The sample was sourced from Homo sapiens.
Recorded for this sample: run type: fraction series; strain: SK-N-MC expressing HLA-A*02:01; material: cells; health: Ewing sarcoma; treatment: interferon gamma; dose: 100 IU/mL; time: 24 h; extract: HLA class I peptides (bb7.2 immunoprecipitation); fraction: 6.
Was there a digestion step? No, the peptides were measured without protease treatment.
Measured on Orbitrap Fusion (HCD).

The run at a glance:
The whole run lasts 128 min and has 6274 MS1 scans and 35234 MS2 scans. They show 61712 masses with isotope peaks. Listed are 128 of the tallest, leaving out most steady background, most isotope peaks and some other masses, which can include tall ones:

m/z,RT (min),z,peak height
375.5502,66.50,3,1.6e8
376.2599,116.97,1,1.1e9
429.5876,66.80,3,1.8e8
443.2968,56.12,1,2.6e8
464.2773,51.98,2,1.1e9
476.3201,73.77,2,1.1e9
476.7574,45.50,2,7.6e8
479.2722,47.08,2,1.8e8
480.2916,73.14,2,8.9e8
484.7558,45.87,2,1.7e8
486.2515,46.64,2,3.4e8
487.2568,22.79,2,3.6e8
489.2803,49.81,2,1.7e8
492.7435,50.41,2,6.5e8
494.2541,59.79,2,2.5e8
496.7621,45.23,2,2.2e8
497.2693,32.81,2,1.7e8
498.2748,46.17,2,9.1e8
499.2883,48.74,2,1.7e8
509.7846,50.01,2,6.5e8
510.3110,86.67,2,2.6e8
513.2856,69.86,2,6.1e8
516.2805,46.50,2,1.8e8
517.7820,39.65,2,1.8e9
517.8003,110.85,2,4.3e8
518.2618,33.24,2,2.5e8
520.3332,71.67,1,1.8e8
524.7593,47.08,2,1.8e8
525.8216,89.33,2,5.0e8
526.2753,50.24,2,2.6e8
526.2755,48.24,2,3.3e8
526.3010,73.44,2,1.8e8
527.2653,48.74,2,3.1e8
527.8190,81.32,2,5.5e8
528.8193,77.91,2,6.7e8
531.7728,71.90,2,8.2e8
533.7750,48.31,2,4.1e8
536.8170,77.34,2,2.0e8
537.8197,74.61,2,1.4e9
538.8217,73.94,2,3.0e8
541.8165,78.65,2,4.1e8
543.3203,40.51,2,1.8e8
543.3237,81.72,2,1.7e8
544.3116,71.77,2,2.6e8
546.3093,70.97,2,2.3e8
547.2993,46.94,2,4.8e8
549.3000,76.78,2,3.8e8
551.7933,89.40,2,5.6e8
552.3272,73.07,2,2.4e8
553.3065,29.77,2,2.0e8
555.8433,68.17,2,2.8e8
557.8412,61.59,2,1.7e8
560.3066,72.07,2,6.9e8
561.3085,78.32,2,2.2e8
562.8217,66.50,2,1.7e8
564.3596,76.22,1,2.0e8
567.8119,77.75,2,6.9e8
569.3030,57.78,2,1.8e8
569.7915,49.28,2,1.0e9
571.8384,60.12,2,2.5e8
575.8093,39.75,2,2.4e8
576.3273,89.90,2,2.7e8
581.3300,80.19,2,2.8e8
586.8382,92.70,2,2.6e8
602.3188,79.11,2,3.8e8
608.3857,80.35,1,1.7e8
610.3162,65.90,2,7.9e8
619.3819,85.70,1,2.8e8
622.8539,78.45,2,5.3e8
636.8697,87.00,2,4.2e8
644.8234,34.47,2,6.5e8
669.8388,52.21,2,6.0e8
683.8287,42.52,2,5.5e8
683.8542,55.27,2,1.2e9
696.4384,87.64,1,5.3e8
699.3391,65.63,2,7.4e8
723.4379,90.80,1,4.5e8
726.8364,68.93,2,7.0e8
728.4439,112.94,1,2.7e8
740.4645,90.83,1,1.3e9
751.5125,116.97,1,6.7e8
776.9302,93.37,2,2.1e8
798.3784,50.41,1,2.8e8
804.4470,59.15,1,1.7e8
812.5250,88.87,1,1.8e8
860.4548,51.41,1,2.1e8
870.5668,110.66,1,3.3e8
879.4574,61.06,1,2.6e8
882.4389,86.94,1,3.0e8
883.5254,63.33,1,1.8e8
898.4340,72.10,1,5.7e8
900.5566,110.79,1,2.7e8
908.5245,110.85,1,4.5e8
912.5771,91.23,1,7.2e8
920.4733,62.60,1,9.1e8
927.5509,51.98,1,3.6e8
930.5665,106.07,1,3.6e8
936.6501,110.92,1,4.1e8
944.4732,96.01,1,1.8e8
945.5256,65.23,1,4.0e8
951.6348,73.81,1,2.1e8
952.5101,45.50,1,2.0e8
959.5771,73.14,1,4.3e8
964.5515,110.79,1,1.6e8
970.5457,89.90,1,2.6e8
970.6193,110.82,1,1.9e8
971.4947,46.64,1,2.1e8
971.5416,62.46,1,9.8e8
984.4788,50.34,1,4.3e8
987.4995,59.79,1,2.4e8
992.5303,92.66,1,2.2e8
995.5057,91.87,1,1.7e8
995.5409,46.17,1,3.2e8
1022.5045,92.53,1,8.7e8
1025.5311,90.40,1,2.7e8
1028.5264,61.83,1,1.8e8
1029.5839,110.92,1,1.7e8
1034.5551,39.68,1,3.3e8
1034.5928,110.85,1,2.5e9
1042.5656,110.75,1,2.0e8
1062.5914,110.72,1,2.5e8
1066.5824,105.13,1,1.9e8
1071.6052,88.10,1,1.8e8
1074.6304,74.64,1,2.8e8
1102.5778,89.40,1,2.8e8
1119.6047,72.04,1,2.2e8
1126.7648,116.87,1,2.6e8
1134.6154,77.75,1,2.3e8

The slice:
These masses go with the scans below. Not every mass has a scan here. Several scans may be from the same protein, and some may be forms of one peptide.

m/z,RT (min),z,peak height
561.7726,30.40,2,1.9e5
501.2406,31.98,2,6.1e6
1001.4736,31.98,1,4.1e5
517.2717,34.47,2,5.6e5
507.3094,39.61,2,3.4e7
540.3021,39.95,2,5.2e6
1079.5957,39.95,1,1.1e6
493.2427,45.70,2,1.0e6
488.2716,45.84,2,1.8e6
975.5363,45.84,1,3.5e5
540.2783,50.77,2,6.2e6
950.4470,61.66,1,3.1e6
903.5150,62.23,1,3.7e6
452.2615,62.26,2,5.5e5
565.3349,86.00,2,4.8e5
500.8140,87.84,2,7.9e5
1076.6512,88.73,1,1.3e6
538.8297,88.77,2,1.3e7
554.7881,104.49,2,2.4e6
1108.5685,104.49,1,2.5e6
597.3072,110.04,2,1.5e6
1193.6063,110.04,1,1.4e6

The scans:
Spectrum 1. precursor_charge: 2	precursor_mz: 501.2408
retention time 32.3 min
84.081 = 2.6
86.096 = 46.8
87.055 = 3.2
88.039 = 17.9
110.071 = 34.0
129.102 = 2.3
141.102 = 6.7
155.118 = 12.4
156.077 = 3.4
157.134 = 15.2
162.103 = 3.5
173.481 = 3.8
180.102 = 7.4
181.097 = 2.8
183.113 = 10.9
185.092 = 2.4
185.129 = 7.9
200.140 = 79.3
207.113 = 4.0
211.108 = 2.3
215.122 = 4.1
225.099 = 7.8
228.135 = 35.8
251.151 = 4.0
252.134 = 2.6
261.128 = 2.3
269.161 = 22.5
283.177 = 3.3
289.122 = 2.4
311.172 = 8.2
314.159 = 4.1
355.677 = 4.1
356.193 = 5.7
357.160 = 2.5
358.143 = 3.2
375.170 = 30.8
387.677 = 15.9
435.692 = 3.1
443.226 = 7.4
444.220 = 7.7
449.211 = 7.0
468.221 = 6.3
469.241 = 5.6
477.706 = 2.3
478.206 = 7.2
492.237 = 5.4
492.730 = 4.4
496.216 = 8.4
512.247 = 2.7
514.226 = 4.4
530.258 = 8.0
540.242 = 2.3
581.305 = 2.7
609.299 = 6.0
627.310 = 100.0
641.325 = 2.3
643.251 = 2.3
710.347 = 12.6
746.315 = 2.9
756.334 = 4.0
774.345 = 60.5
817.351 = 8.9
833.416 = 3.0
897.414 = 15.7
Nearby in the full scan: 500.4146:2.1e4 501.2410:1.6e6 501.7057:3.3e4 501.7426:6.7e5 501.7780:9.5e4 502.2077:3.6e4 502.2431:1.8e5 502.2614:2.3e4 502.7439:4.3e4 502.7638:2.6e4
Sequence: NIM(+15.99)PSSSHL
Reliability: near certain, 99%
Next best: -
Identified fragments: L/I immonium 86.096; a(1) 87.055; H immonium 110.071; int(PS) 185.092; a(2) 200.140; b(2)-NH3 211.108; int(SH) 225.099; b(2) 228.135; y(2)-H2O 251.151; int(IM(+15.99)) 261.128; y(2) 269.161; b(3)-CH4SO 311.172; y(6)++ 314.159; y(7)-CH4SO++ 355.677; y(3) 356.193; b(3)-H2O 357.160; b(3)-NH3 358.143; b(3) 375.170; y(7)++ 387.677; b(8)++ 435.692; y(4) 443.226; y(8)++ 444.220; p-CH4SO++ 469.241; p-H2O++ 492.237; p-NH3++ 492.730; int(PSSSH) 496.216; y(5)-H2O 512.247; y(5) 530.258; y(6)-H2O 609.299; y(6) 627.310; y(7)-CH4SO 710.347; y(7)-H2O 756.334; y(7) 774.345

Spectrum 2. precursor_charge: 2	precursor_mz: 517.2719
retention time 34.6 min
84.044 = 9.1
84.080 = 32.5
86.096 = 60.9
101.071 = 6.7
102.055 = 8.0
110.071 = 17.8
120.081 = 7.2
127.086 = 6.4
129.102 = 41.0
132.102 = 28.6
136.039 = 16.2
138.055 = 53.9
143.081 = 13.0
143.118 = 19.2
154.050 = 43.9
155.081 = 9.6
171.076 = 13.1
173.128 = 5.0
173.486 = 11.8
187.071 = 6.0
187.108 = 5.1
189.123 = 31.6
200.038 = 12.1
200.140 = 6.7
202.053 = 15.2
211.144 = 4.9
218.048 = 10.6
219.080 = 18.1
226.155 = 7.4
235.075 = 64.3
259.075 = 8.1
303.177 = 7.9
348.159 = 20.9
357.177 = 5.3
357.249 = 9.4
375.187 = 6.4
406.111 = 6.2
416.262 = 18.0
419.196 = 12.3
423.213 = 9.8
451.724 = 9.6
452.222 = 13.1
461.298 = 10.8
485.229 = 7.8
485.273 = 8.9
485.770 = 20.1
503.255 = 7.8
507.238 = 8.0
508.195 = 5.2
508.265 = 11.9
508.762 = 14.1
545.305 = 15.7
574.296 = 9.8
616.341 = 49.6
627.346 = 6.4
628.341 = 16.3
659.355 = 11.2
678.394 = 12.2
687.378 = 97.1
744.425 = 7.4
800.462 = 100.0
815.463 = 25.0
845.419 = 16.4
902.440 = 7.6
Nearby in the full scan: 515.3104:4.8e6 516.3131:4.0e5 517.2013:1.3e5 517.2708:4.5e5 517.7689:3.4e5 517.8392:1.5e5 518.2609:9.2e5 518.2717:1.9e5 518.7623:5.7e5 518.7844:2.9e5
Sequence: AM(+15.99)AKLQGEGL
Reliability: near certain, 99%
Next best: -
Identified fragments: E-H2O immonium 84.044; K-NH3 immonium 84.080; L/I immonium 86.096; Q immonium 101.071; E immonium 102.055; y(1) 132.102; b(2)-CH4SO 155.081; y(2) 189.123; b(2) 219.080; y(4)-H2O 357.177; y(4) 375.187; b(8)++ 423.213; b(9)++ 451.724; p-CH4SO++ 485.273; p-H2O++ 508.265; p-NH3++ 508.762; b(6) 659.355; y(7) 744.425; y(8) 815.463; b(8) 845.419; b(9) 902.440
Likely also present: SM(+15.99)IAAEQRL [z=2] - b(2) 235.075; b(3) 348.159; y(3) 416.262; b(4) 419.196; y(4) 545.305; y(5) 616.341; y(6) 687.378; y(7) 800.462

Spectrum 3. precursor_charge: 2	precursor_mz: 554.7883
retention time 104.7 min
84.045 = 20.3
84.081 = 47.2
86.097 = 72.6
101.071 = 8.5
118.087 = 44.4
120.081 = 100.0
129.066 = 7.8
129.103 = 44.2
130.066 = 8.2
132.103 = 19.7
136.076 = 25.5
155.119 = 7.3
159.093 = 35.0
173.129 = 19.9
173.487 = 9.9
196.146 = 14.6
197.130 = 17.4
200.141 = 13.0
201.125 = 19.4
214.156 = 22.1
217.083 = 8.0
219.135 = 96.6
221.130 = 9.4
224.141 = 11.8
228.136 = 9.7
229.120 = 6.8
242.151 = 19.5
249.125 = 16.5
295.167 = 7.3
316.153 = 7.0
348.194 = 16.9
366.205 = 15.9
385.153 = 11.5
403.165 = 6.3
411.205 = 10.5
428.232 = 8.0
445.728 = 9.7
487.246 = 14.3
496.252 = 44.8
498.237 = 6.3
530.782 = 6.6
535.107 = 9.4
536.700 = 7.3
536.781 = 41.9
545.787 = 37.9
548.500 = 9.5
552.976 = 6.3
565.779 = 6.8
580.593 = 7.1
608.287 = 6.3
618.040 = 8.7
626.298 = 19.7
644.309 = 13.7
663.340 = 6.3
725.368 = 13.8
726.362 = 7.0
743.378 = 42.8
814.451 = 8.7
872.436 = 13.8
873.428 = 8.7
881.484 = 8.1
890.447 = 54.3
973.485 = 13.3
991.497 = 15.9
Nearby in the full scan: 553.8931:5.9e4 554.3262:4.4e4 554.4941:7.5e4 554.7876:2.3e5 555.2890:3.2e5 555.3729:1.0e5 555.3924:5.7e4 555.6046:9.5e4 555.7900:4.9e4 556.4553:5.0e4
Sequence: QIWSEVFTV
Reliability: near certain, 99%
Next best: -
Identified fragments: E-H2O immonium 84.045; L/I immonium 86.097; a(1) 101.071; y(1) 118.087; F immonium 120.081; W immonium 159.093; y(2)-H2O 201.125; a(2) 214.156; int(SE) 217.083; y(2) 219.135; int(FT-CO) 221.130; b(2)-H2O 224.141; int(EV) 229.120; b(2) 242.151; int(FT) 249.125; int(SEV) 316.153; y(3)-H2O 348.194; y(3) 366.205; int(WSE-H2O) 385.153; int(WSE) 403.165; b(3)-NH3 411.205; b(3) 428.232; b(4)-NH3 498.237; p-H2O++ 545.787; b(5)-H2O 626.298; b(5) 644.309; y(6)-H2O 663.340; b(6)-H2O 725.368; b(6) 743.378; b(7)-H2O 872.436; b(7) 890.447; b(8)-H2O 973.485; b(8) 991.497

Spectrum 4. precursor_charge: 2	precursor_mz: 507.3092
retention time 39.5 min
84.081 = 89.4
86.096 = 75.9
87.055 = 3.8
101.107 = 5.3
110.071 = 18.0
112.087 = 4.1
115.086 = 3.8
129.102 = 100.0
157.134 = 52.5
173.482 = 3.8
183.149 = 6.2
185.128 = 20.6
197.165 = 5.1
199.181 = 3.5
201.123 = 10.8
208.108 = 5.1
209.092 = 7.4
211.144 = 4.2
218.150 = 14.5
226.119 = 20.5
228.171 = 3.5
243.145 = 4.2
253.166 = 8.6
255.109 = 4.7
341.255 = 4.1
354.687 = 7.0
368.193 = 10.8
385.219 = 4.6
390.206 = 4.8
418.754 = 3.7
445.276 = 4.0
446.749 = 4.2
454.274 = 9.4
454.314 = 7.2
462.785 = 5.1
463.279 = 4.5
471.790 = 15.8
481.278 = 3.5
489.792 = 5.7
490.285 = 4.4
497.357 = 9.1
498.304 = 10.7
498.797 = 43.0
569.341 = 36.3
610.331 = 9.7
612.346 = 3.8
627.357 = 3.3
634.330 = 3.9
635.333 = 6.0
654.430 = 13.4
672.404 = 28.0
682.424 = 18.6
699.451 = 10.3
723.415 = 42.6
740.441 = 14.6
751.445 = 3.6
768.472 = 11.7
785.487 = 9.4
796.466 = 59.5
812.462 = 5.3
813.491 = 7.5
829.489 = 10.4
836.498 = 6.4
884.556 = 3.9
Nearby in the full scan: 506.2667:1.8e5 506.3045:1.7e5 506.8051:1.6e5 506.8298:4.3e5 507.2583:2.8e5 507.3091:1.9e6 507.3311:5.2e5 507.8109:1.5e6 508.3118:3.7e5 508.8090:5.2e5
Sequence: ALLRDLNKA
Reliability: near certain, 99%
Next best: -
Identified fragments: K-NH3 immonium 84.081; L/I immonium 86.096; N immonium 87.055; K immonium 101.107; R-NH3 immonium 112.087; a(2) 157.134; b(2) 185.128; y(2)-NH3 201.123; y(2) 218.150; int(NK) 243.145; int(LRD) 385.219; y(4) 445.276; b(8)-NH3++ 454.274; b(4) 454.314; b(8)++ 462.785; y(8)-NH3++ 463.279; y(8)++ 471.790; p-H2O++ 498.304; p-NH3++ 498.797; b(5) 569.341; a(6) 654.430; b(6) 682.424; a(7) 768.472; b(7) 796.466; y(7)-NH3 812.462; y(7) 829.489

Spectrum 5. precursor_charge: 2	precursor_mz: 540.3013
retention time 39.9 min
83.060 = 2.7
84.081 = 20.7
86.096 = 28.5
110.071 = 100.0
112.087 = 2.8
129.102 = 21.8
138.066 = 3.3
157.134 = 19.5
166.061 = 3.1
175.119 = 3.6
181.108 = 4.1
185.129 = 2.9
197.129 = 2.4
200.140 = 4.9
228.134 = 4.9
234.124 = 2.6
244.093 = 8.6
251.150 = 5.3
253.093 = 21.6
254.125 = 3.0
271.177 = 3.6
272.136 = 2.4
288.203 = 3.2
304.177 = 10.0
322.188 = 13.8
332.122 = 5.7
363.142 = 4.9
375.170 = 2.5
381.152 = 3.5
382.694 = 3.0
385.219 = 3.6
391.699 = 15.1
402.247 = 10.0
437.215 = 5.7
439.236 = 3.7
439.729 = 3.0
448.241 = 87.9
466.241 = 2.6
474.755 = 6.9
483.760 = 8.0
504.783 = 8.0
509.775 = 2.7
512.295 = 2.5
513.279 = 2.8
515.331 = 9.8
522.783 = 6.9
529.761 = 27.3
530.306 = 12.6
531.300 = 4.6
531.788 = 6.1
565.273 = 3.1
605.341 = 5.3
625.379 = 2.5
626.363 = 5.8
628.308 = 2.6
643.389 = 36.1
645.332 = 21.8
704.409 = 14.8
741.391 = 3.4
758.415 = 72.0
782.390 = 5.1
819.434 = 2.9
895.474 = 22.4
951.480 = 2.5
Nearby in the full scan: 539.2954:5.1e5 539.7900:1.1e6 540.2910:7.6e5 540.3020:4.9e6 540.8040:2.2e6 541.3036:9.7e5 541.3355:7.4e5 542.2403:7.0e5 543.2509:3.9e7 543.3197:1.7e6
Sequence: ALHDQLNRL
Reliability: near certain, 99%
Next best: -
Identified fragments: L/I immonium 86.096; H immonium 110.071; R-NH3 immonium 112.087; a(2) 157.134; b(2) 185.129; int(LN-CO) 200.140; int(LN) 228.134; int(DQ) 244.093; int(LH) 251.150; int(HD) 253.093; y(2)-NH3 271.177; y(2) 288.203; b(3)-H2O 304.177; b(3) 322.188; int(HDQ) 381.152; y(3)-NH3 385.219; y(3) 402.247; b(4) 437.215; y(7)-H2O++ 439.236; y(7)-NH3++ 439.729; y(7)++ 448.241; b(8)-NH3++ 466.241; b(8)++ 474.755; y(8)++ 504.783; int(QLNR) 512.295; y(4) 515.331; p-H2O++ 531.300; p-NH3++ 531.788; b(5) 565.273; y(5)-NH3 626.363; y(5) 643.389; y(6)-NH3 741.391; y(6) 758.415; y(7) 895.474

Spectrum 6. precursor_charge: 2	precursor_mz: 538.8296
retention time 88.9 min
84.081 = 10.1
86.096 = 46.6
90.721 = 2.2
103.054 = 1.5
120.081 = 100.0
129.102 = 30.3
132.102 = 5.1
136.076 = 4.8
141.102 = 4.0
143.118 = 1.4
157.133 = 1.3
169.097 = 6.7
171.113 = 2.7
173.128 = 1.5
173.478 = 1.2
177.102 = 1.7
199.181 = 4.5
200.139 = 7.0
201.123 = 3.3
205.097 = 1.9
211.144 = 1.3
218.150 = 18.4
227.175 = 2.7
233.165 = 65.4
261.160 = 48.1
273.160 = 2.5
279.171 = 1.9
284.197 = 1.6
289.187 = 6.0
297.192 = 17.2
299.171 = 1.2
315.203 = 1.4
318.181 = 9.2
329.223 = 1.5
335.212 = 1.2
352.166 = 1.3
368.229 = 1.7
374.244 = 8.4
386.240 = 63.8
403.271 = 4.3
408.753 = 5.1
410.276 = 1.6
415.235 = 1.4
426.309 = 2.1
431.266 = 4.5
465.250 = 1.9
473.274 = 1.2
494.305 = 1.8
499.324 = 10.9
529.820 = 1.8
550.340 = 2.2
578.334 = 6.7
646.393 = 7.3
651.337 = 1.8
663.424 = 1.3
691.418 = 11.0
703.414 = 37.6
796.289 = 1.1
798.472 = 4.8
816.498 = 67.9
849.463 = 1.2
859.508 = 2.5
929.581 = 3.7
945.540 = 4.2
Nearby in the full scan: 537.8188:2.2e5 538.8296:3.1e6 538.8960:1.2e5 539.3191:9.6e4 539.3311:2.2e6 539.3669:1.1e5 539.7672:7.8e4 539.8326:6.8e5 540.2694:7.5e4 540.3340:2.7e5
Sequence: FLLGFIPAKA
Reliability: near certain, 99%
Next best: -
Identified fragments: K-NH3 immonium 84.081; L/I immonium 86.096; F immonium 120.081; int(PA-CO) 141.102; int(LG-CO) 143.118; int(PA) 169.097; int(LG) 171.113; int(GF-CO) 177.102; int(LL-CO) 199.181; y(2)-H2O 200.139; y(2)-NH3 201.123; int(GF) 205.097; int(IP) 211.144; y(2) 218.150; int(LL) 227.175; a(2) 233.165; b(2) 261.160; int(LLG) 284.197; y(3) 289.187; int(PAK) 297.192; int(LGF) 318.181; y(4)-H2O 368.229; b(3) 374.244; y(4) 386.240; a(4) 403.271; y(8)++ 408.753; int(IPAK) 410.276; int(GFIP) 415.235; b(4) 431.266; b(9)++ 494.305; y(5) 499.324; p-H2O++ 529.820; a(5) 550.340; b(5) 578.334; y(6) 646.393; a(6) 663.424; b(6) 691.418; y(7) 703.414; y(8) 816.498; b(8) 859.508; y(9) 929.581

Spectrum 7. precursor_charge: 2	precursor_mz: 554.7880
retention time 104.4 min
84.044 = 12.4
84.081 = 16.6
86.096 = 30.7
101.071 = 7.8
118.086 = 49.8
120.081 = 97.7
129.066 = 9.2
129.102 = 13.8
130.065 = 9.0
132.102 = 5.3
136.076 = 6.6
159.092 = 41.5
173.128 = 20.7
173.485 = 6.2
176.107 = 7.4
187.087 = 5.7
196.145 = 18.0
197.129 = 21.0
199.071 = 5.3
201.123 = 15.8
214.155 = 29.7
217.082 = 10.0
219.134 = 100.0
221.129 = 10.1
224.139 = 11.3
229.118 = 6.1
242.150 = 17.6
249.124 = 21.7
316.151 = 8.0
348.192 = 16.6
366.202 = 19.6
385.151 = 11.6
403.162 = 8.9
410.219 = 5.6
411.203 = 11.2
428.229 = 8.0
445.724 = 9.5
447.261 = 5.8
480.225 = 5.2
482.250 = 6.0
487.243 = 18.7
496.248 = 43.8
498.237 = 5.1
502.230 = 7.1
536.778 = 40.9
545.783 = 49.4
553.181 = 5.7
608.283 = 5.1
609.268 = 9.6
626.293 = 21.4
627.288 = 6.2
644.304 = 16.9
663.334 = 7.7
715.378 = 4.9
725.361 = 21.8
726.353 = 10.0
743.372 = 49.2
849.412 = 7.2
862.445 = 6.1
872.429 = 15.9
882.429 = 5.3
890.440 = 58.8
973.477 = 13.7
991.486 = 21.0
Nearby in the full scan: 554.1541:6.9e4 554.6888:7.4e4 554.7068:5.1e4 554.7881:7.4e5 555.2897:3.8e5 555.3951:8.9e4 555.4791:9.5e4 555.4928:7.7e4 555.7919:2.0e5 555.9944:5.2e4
The same precursor as scan 3 and at about the same time. Recurring here: scan 3's b(3), b(5), b(6), b(7), b(8), y(1), y(2) and y(3).
Sequence: QIWSEVFTV
Reliability: near certain, 99%
Next best: -
Identified fragments: E-H2O immonium 84.044; L/I immonium 86.096; a(1) 101.071; y(1) 118.086; F immonium 120.081; W immonium 159.092; int(SE-H2O) 199.071; y(2)-H2O 201.123; a(2) 214.155; int(SE) 217.082; y(2) 219.134; int(FT-CO) 221.129; b(2)-H2O 224.139; int(EV) 229.118; b(2) 242.150; int(FT) 249.124; int(SEV) 316.151; y(3)-H2O 348.192; y(3) 366.202; int(WSE-H2O) 385.151; int(WSE) 403.162; b(3)-H2O 410.219; b(3)-NH3 411.203; b(3) 428.229; y(4)-H2O 447.261; b(4)-NH3 498.237; int(WSEV) 502.230; p-H2O++ 545.783; b(5)-H2O 626.293; b(5) 644.304; y(6)-H2O 663.334; a(6) 715.378; b(6)-H2O 725.361; b(6)-NH3 726.353; b(6) 743.372; y(7)-H2O 849.412; a(7) 862.445; b(7)-H2O 872.429; b(7) 890.440; b(8)-H2O 973.477; b(8) 991.486

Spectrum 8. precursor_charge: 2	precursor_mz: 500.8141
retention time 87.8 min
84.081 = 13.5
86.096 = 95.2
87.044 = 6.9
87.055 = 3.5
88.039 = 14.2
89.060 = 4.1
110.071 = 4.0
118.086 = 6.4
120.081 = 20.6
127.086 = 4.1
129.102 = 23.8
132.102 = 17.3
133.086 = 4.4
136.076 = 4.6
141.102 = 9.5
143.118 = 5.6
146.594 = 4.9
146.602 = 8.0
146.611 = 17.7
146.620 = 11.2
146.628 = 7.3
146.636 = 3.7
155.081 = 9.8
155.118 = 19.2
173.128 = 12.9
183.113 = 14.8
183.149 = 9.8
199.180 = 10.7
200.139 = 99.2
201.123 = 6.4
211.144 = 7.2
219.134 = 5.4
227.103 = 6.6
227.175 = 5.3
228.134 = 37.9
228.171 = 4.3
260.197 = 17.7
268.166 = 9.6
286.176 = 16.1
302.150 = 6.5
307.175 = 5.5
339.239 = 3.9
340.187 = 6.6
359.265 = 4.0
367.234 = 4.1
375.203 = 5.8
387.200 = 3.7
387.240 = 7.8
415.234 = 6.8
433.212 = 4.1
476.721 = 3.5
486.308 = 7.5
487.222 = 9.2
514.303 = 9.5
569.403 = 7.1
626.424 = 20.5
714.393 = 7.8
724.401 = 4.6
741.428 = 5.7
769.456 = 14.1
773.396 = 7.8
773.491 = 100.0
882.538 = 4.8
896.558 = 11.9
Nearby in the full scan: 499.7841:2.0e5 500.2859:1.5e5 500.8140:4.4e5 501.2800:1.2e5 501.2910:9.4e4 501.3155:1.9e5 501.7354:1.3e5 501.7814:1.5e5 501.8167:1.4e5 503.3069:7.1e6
Sequence: NIFGPLVKL
Reliability: near certain, 99%
Next best: -
Identified fragments: K-NH3 immonium 84.081; L/I immonium 86.096; a(1) 87.055; F immonium 120.081; int(GP-CO) 127.086; y(1) 132.102; int(GP) 155.081; int(PL-CO) 183.149; a(2) 200.139; int(PL) 211.144; b(2) 228.134; int(VK) 228.171; y(2) 260.197; int(GPL) 268.166; int(FGP) 302.150; y(3) 359.265; int(GPLV) 367.234; b(3) 375.203; int(IFGP) 415.234; y(5) 569.403; y(6) 626.424; b(7)-NH3 724.401; b(7) 741.428; y(7) 773.491

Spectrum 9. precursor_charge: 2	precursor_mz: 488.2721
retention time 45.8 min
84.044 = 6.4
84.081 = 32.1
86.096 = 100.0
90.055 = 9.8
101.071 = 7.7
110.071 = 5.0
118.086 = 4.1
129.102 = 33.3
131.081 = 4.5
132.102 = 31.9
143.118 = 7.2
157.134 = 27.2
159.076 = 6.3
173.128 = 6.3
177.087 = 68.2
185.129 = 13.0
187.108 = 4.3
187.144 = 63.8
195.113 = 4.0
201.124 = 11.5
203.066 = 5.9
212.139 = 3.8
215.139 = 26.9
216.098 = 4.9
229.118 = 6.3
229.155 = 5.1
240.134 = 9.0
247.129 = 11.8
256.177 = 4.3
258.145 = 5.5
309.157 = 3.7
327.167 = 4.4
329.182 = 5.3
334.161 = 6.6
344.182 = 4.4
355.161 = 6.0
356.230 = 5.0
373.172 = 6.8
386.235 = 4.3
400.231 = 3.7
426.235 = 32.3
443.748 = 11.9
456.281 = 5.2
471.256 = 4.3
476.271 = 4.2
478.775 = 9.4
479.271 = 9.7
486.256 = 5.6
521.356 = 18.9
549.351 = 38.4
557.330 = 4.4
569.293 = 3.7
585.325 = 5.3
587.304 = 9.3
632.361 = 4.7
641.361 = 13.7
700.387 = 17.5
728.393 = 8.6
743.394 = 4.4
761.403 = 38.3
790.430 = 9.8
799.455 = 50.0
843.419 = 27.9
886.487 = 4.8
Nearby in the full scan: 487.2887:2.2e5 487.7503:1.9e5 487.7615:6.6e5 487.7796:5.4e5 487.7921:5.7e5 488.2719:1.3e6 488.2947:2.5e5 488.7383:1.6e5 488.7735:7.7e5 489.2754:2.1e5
Sequence: TLEKDLVSA
Reliability: near certain, 99%
Next best: -
Identified fragments: E-H2O immonium 84.044; K-NH3 immonium 84.081; L/I immonium 86.096; y(1) 90.055; y(2)-H2O 159.076; y(2) 177.087; int(VS) 187.108; a(2) 187.144; int(DL-CO) 201.124; b(2) 215.139; int(DL) 229.118; y(3)-H2O 258.145; b(3) 344.182; int(EKD-H2O) 355.161; int(EKD) 373.172; b(7)++ 400.231; b(8)++ 443.748; int(KDLV) 456.281; p-H2O++ 479.271; y(5)-H2O 486.256; b(5)-H2O 569.293; b(5) 587.304; y(6) 632.361; b(6) 700.387; y(7)-H2O 743.394; y(7) 761.403; b(7) 799.455; b(8) 886.487

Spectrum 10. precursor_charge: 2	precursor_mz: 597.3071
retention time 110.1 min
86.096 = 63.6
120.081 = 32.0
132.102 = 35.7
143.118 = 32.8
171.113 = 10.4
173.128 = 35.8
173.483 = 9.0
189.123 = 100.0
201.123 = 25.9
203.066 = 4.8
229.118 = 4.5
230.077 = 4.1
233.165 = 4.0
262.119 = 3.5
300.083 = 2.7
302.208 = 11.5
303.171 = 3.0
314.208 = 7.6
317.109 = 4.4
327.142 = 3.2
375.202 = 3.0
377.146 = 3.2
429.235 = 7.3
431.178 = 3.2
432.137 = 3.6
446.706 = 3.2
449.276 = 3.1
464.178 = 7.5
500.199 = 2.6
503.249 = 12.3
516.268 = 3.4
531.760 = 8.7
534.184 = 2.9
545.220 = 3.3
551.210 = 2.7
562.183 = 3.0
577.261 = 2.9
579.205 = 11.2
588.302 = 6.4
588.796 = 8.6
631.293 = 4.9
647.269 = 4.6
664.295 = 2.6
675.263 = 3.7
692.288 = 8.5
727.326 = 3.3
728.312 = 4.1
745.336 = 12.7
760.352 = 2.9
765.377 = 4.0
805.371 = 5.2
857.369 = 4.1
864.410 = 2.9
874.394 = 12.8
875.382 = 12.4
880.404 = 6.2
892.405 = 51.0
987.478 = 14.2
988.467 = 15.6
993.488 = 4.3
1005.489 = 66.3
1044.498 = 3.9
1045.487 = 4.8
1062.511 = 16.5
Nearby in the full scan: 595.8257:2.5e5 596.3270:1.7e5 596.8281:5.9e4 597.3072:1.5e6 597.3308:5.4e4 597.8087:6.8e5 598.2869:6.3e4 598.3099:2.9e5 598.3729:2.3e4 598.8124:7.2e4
Sequence: SLLDSDNFIGL
Reliability: near certain, 99%
Next best: -
Identified fragments: L/I immonium 86.096; F immonium 120.081; y(1) 132.102; y(2)-H2O 171.113; a(2) 173.128; y(2) 189.123; b(2) 201.123; int(DS) 203.066; int(LD) 229.118; int(DN) 230.077; int(NF) 262.119; y(3) 302.208; b(3) 314.208; int(SDN) 317.109; int(NFI) 375.202; int(DNF) 377.146; b(4) 429.235; int(LDSD) 431.178; int(DSDN) 432.137; y(4) 449.276; int(SDNF) 464.178; b(5) 516.268; p-H2O++ 588.302; p-NH3++ 588.796; b(6) 631.293; b(7)-H2O 727.326; b(7)-NH3 728.312; b(7) 745.336; y(7) 765.377; a(8) 864.410; b(8)-H2O 874.394; b(8)-NH3 875.382; y(8) 880.404; b(8) 892.405; b(9)-H2O 987.478; b(9)-NH3 988.467; y(9) 993.488; b(9) 1005.489; b(10)-H2O 1044.498; b(10)-NH3 1045.487; b(10) 1062.511

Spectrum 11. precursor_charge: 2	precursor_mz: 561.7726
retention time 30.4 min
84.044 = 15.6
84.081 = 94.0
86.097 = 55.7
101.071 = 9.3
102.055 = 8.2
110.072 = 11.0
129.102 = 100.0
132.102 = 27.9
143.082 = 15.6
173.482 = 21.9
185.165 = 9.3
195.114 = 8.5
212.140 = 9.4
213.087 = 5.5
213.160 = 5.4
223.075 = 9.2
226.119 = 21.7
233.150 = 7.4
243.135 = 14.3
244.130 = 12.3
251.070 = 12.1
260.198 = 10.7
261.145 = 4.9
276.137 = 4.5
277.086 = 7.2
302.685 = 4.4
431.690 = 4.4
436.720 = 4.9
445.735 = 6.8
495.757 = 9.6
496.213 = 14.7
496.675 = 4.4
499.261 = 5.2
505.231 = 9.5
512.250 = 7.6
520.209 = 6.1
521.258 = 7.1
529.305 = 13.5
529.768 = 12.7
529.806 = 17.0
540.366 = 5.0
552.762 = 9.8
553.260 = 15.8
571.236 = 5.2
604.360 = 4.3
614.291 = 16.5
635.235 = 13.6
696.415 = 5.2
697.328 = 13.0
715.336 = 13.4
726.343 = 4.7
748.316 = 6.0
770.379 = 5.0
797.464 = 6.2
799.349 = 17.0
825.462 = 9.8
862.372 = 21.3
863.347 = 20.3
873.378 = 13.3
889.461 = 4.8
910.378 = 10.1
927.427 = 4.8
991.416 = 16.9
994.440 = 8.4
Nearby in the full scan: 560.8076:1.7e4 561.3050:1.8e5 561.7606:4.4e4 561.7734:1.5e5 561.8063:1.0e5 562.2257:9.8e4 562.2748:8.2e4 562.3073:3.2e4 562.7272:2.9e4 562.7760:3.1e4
Sequence: KM(+15.99)EDDIDKI
Reliability: near certain, 99%
Next best: -
Identified fragments: E-H2O immonium 84.044; K-NH3 immonium 84.081; L/I immonium 86.097; E immonium 102.055; y(1) 132.102; b(2)-CH4SO 212.140; y(2) 260.198; b(2) 276.137; b(4) 520.209; p-CH4SO++ 529.768; p-H2O++ 552.762; p-NH3++ 553.260; b(5)-CH4SO 571.236; b(5) 635.235; b(6) 748.316; b(7)-CH4SO 799.349; b(7) 863.347; y(8) 994.440

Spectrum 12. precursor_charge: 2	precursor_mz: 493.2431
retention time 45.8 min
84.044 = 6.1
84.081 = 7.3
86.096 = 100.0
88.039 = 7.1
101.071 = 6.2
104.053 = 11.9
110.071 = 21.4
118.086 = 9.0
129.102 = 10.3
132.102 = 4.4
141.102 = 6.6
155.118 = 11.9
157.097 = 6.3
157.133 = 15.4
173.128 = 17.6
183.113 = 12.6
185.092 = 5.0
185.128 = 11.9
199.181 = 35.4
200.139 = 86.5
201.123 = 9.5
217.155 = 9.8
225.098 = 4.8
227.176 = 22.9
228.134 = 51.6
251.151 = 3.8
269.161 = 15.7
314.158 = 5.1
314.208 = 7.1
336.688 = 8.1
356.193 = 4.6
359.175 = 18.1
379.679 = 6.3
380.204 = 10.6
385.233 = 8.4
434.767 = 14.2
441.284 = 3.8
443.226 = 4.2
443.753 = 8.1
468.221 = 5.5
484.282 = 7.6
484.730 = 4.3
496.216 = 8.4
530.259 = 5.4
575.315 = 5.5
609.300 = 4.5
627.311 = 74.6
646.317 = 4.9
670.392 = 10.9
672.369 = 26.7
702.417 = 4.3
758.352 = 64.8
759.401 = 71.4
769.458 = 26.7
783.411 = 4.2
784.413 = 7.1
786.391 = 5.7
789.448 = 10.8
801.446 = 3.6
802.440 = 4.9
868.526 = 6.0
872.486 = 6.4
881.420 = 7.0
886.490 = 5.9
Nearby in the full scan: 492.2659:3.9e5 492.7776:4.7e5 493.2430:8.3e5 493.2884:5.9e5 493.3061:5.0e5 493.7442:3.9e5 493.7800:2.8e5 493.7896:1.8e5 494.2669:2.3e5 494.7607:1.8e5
Against scan 1, the neutral mass is about 16.00 Da lighter. Recurring here: scan 1's b(2), y(2), y(3), y(4), y(5), y(6) and y(6)++. Moved by the same mass, divided by the ion's charge: that scan's b(3) to 359.175, y(7) to 758.352, y(7)++ to 379.679.
Sequence: NIMPSSSHL
Reliability: near certain, 99%
Next best: -
Identified fragments: L/I immonium 86.096; M immonium 104.053; H immonium 110.071; y(1) 132.102; int(PS-CO) 157.097; int(PS) 185.092; a(2) 200.139; int(SH) 225.098; b(2) 228.134; y(2)-H2O 251.151; y(2) 269.161; y(6)++ 314.158; y(3) 356.193; b(3) 359.175; y(7)++ 379.679; y(4) 443.226; p-NH3++ 484.730; int(PSSSH) 496.216; y(5) 530.259; y(6)-H2O 609.300; y(6) 627.311; y(7) 758.352

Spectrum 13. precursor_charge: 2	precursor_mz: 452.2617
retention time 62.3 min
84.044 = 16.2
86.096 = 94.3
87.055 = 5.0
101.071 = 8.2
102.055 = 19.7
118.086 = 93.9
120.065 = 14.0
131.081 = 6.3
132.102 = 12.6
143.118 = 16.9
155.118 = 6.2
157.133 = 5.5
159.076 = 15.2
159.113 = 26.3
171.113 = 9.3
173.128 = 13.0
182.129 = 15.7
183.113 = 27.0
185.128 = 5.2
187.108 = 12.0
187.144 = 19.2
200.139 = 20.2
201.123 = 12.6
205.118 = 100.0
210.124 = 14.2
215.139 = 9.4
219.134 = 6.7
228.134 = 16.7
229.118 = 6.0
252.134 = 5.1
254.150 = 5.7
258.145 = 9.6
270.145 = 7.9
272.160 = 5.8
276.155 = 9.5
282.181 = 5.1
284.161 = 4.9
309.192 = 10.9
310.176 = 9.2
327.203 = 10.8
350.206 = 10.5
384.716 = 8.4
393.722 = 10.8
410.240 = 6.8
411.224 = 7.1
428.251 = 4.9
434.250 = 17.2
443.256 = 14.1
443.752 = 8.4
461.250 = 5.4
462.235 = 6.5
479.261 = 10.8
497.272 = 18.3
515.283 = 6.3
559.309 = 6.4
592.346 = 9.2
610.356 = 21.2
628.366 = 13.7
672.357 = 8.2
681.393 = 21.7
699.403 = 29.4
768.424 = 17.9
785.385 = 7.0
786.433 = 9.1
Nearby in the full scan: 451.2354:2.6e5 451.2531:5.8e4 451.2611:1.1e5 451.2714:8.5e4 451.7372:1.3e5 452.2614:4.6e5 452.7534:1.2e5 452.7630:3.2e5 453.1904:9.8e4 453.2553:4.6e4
Sequence: QVVTSIASV
Reliability: near certain, 99%
Next best: -
Identified fragments: Q-NH3 immonium 84.044; L/I immonium 86.096; a(1) 101.071; y(1) 118.086; int(AS-CO) 131.081; int(IA-CO) 157.133; int(AS) 159.076; int(VT-CO) 173.128; int(VT-H2O) 183.113; int(IA) 185.128; y(2)-H2O 187.108; a(2) 200.139; int(VT) 201.123; y(2) 205.118; b(2)-H2O 210.124; b(2) 228.134; int(SIA-H2O) 254.150; y(3)-H2O 258.145; int(SIA) 272.160; y(3) 276.155; b(3)-H2O 309.192; b(3)-NH3 310.176; b(3) 327.203; b(4)-H2O 410.240; b(4)-NH3 411.224; b(4) 428.251; p-H2O++ 443.256; p-NH3++ 443.752; b(5)-H2O 497.272; b(5) 515.283; y(6)-H2O 559.309; b(6)-H2O 610.356; b(6) 628.366; b(7)-H2O 681.393; b(7) 699.403; b(8)-H2O 768.424; b(8) 786.433

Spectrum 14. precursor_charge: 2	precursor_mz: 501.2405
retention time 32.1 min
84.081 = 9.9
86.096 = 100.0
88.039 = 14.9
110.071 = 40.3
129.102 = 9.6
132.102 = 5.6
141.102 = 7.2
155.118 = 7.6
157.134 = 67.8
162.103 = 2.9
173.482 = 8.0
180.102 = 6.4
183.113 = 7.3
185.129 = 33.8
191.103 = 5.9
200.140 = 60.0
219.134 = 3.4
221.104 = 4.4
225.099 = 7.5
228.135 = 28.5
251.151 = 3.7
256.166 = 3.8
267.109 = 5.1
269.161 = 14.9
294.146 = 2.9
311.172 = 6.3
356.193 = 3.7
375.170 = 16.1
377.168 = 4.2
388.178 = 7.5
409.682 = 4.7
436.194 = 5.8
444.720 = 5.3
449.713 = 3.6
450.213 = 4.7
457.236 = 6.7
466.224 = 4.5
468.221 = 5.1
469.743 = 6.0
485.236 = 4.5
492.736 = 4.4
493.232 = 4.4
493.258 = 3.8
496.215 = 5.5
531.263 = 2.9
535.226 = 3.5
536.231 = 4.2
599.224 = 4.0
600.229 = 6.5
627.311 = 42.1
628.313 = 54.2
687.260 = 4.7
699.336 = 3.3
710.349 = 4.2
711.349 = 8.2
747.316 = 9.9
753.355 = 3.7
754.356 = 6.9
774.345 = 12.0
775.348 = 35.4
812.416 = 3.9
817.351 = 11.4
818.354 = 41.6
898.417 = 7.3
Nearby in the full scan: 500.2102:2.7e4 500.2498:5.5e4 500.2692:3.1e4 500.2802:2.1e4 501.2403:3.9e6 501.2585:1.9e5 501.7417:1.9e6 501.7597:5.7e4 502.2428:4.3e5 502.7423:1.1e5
Same precursor as scan 1 and at about the same time. The peaks in common include that scan's b(2), b(3), y(2), y(3), y(6) and y(7).
Sequence: NIM(+15.99)PSSSHL
Reliability: near certain, 99%
Next best: -
Identified fragments: L/I immonium 86.096; H immonium 110.071; y(1) 132.102; a(2) 200.140; b(2) 228.135; y(2)-H2O 251.151; y(2) 269.161; b(3)-CH4SO 311.172; y(3) 356.193; b(3) 375.170; int(PSSSH) 496.215; y(6) 627.311; y(7)-CH4SO 710.349; y(7) 774.345

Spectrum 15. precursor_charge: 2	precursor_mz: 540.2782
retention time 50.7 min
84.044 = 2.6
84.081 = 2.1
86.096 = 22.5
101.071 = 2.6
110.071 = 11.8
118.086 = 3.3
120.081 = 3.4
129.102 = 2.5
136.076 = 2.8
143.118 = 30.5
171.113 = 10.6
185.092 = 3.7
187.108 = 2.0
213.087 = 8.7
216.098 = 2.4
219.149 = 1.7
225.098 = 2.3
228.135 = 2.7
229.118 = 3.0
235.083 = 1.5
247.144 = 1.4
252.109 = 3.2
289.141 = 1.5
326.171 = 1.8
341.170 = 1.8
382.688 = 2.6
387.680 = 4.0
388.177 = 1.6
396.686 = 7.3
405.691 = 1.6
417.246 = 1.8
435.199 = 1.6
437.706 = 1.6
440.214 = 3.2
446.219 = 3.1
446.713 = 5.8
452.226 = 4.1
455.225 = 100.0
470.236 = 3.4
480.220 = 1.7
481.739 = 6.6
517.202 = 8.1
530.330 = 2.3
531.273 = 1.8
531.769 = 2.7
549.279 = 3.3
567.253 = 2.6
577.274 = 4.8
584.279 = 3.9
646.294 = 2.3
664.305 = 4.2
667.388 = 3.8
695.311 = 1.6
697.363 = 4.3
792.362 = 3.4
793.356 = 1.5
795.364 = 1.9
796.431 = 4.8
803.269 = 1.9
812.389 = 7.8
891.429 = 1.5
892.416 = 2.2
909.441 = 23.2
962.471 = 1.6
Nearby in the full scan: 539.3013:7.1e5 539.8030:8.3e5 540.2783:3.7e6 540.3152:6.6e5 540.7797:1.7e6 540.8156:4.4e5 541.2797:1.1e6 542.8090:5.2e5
Sequence: GLPDLNHSQV
Reliability: near certain, 99%
Next best: -
Identified fragments: Q-NH3 immonium 84.044; L/I immonium 86.096; Q immonium 101.071; H immonium 110.071; y(1) 118.086; a(2) 143.118; b(2) 171.113; int(PD-CO) 185.092; int(PD) 213.087; int(SQ) 216.098; int(HS) 225.098; y(2)-H2O 228.135; y(2)-NH3 229.118; int(NH) 252.109; int(LPD) 326.171; int(PDLN) 440.214; y(8)-H2O++ 446.219; y(8)-NH3++ 446.713; y(4)-H2O 452.226; y(8)++ 455.225; y(4) 470.236; int(DLNH) 480.220; b(9)++ 481.739; p-H2O++ 531.273; p-NH3++ 531.769; y(5)-NH3 567.253; int(PDLNH) 577.274; y(5) 584.279; int(PDLNHS) 664.305; y(6) 697.363; y(7)-NH3 795.364; y(7) 812.389; y(8)-H2O 891.429; y(8)-NH3 892.416; y(8) 909.441; b(9) 962.471

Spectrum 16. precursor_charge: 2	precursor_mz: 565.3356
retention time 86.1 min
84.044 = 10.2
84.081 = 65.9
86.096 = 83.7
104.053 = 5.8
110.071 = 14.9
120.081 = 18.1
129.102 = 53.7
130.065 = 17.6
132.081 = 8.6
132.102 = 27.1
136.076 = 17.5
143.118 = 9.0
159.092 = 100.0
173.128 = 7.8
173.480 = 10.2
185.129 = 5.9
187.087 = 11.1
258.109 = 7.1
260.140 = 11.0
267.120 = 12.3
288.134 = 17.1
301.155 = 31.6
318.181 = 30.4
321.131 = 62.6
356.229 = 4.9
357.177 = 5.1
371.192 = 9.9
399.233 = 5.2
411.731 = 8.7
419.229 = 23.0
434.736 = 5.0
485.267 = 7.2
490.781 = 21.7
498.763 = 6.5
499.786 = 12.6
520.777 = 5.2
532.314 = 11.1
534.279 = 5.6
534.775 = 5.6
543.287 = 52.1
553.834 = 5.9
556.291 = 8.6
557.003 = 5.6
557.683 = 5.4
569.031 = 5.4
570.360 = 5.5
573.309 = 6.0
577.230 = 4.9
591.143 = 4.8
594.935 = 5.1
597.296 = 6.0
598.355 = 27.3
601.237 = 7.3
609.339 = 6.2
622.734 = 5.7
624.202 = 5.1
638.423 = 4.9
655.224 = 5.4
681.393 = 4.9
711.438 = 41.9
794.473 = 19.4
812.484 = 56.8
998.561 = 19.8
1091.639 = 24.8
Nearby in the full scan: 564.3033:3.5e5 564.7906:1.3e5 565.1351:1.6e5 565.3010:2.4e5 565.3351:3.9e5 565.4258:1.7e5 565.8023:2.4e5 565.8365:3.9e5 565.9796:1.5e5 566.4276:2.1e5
Sequence: KVQEIITWL
Reliability: near certain, 99%
Next best: -
Identified fragments: E-H2O immonium 84.044; K-NH3 immonium 84.081; L/I immonium 86.096; y(1) 132.102; W immonium 159.092; int(QE) 258.109; int(TW-CO) 260.140; int(TW) 288.134; y(2) 318.181; b(3) 356.229; int(VQE) 357.177; int(QEI) 371.192; y(3) 419.229; b(4) 485.267; b(8)-H2O++ 490.781; b(8)++ 499.786; y(4) 532.314; a(5) 570.360; b(5) 598.355; b(6) 711.438; b(7)-H2O 794.473; b(7) 812.484; b(8) 998.561

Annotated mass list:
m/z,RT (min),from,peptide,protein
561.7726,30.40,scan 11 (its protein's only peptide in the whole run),KM(+15.99)EDDIDKI,EED (rests on one peptide)
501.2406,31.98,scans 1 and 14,NIM(+15.99)PSSSHL,XRN1
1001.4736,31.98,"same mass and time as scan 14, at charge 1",NIM(+15.99)PSSSHL,XRN1
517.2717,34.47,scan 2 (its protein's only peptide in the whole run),AM(+15.99)AKLQGEGL,DHRS2 (rests on one peptide)
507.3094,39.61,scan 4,ALLRDLNKA,MAU2
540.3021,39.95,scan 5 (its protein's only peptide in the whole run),ALHDQLNRL,SNAPC5 (rests on one peptide)
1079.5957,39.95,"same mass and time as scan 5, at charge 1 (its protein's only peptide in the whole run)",ALHDQLNRL,SNAPC5 (rests on one peptide)
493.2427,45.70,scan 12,NIMPSSSHL,XRN1
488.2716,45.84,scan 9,TLEKDLVSA,MAU2
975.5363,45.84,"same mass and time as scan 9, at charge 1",TLEKDLVSA,MAU2
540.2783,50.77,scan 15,GLPDLNHSQV,UPF1
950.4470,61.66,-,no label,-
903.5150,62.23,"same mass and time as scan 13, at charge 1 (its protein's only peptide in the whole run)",QVVTSIASV,IPO5 (rests on one peptide)
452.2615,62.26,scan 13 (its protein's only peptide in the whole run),QVVTSIASV,IPO5 (rests on one peptide)
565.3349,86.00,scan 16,KVQEIITWL,XRN1
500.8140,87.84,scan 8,NIFGPLVKL,UPF1
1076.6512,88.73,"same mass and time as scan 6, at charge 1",FLLGFIPAKA,UPF1
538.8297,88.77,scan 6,FLLGFIPAKA,UPF1
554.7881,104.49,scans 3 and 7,QIWSEVFTV,ATL3
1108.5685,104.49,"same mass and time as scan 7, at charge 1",QIWSEVFTV,ATL3
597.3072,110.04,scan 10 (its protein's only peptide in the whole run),SLLDSDNFIGL,SERINC3 (rests on one peptide)
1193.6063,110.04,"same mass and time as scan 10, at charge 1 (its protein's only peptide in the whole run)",SLLDSDNFIGL,SERINC3 (rests on one peptide)

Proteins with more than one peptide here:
- Scans 1, 12, 14 and 16: 2 peptides of 5'-3' exoribonuclease 1 (XRN1, Q8IZH2). These scans cover residues 1026-1034 and 1554-1562 of its 1706 residues.
- Scans 4 and 9: 2 peptides of MAU2 chromatid cohesion factor homolog (MAU2, Q9Y6X3). These scans cover residues 156-164 and 543-551 of its 613 residues.
- Scans 6, 8 and 15: 3 peptides of Regulator of nonsense transcripts 1 (UPF1, Q92900). These scans cover residues 192-201, 304-312 and 478-487 of its 1129 residues.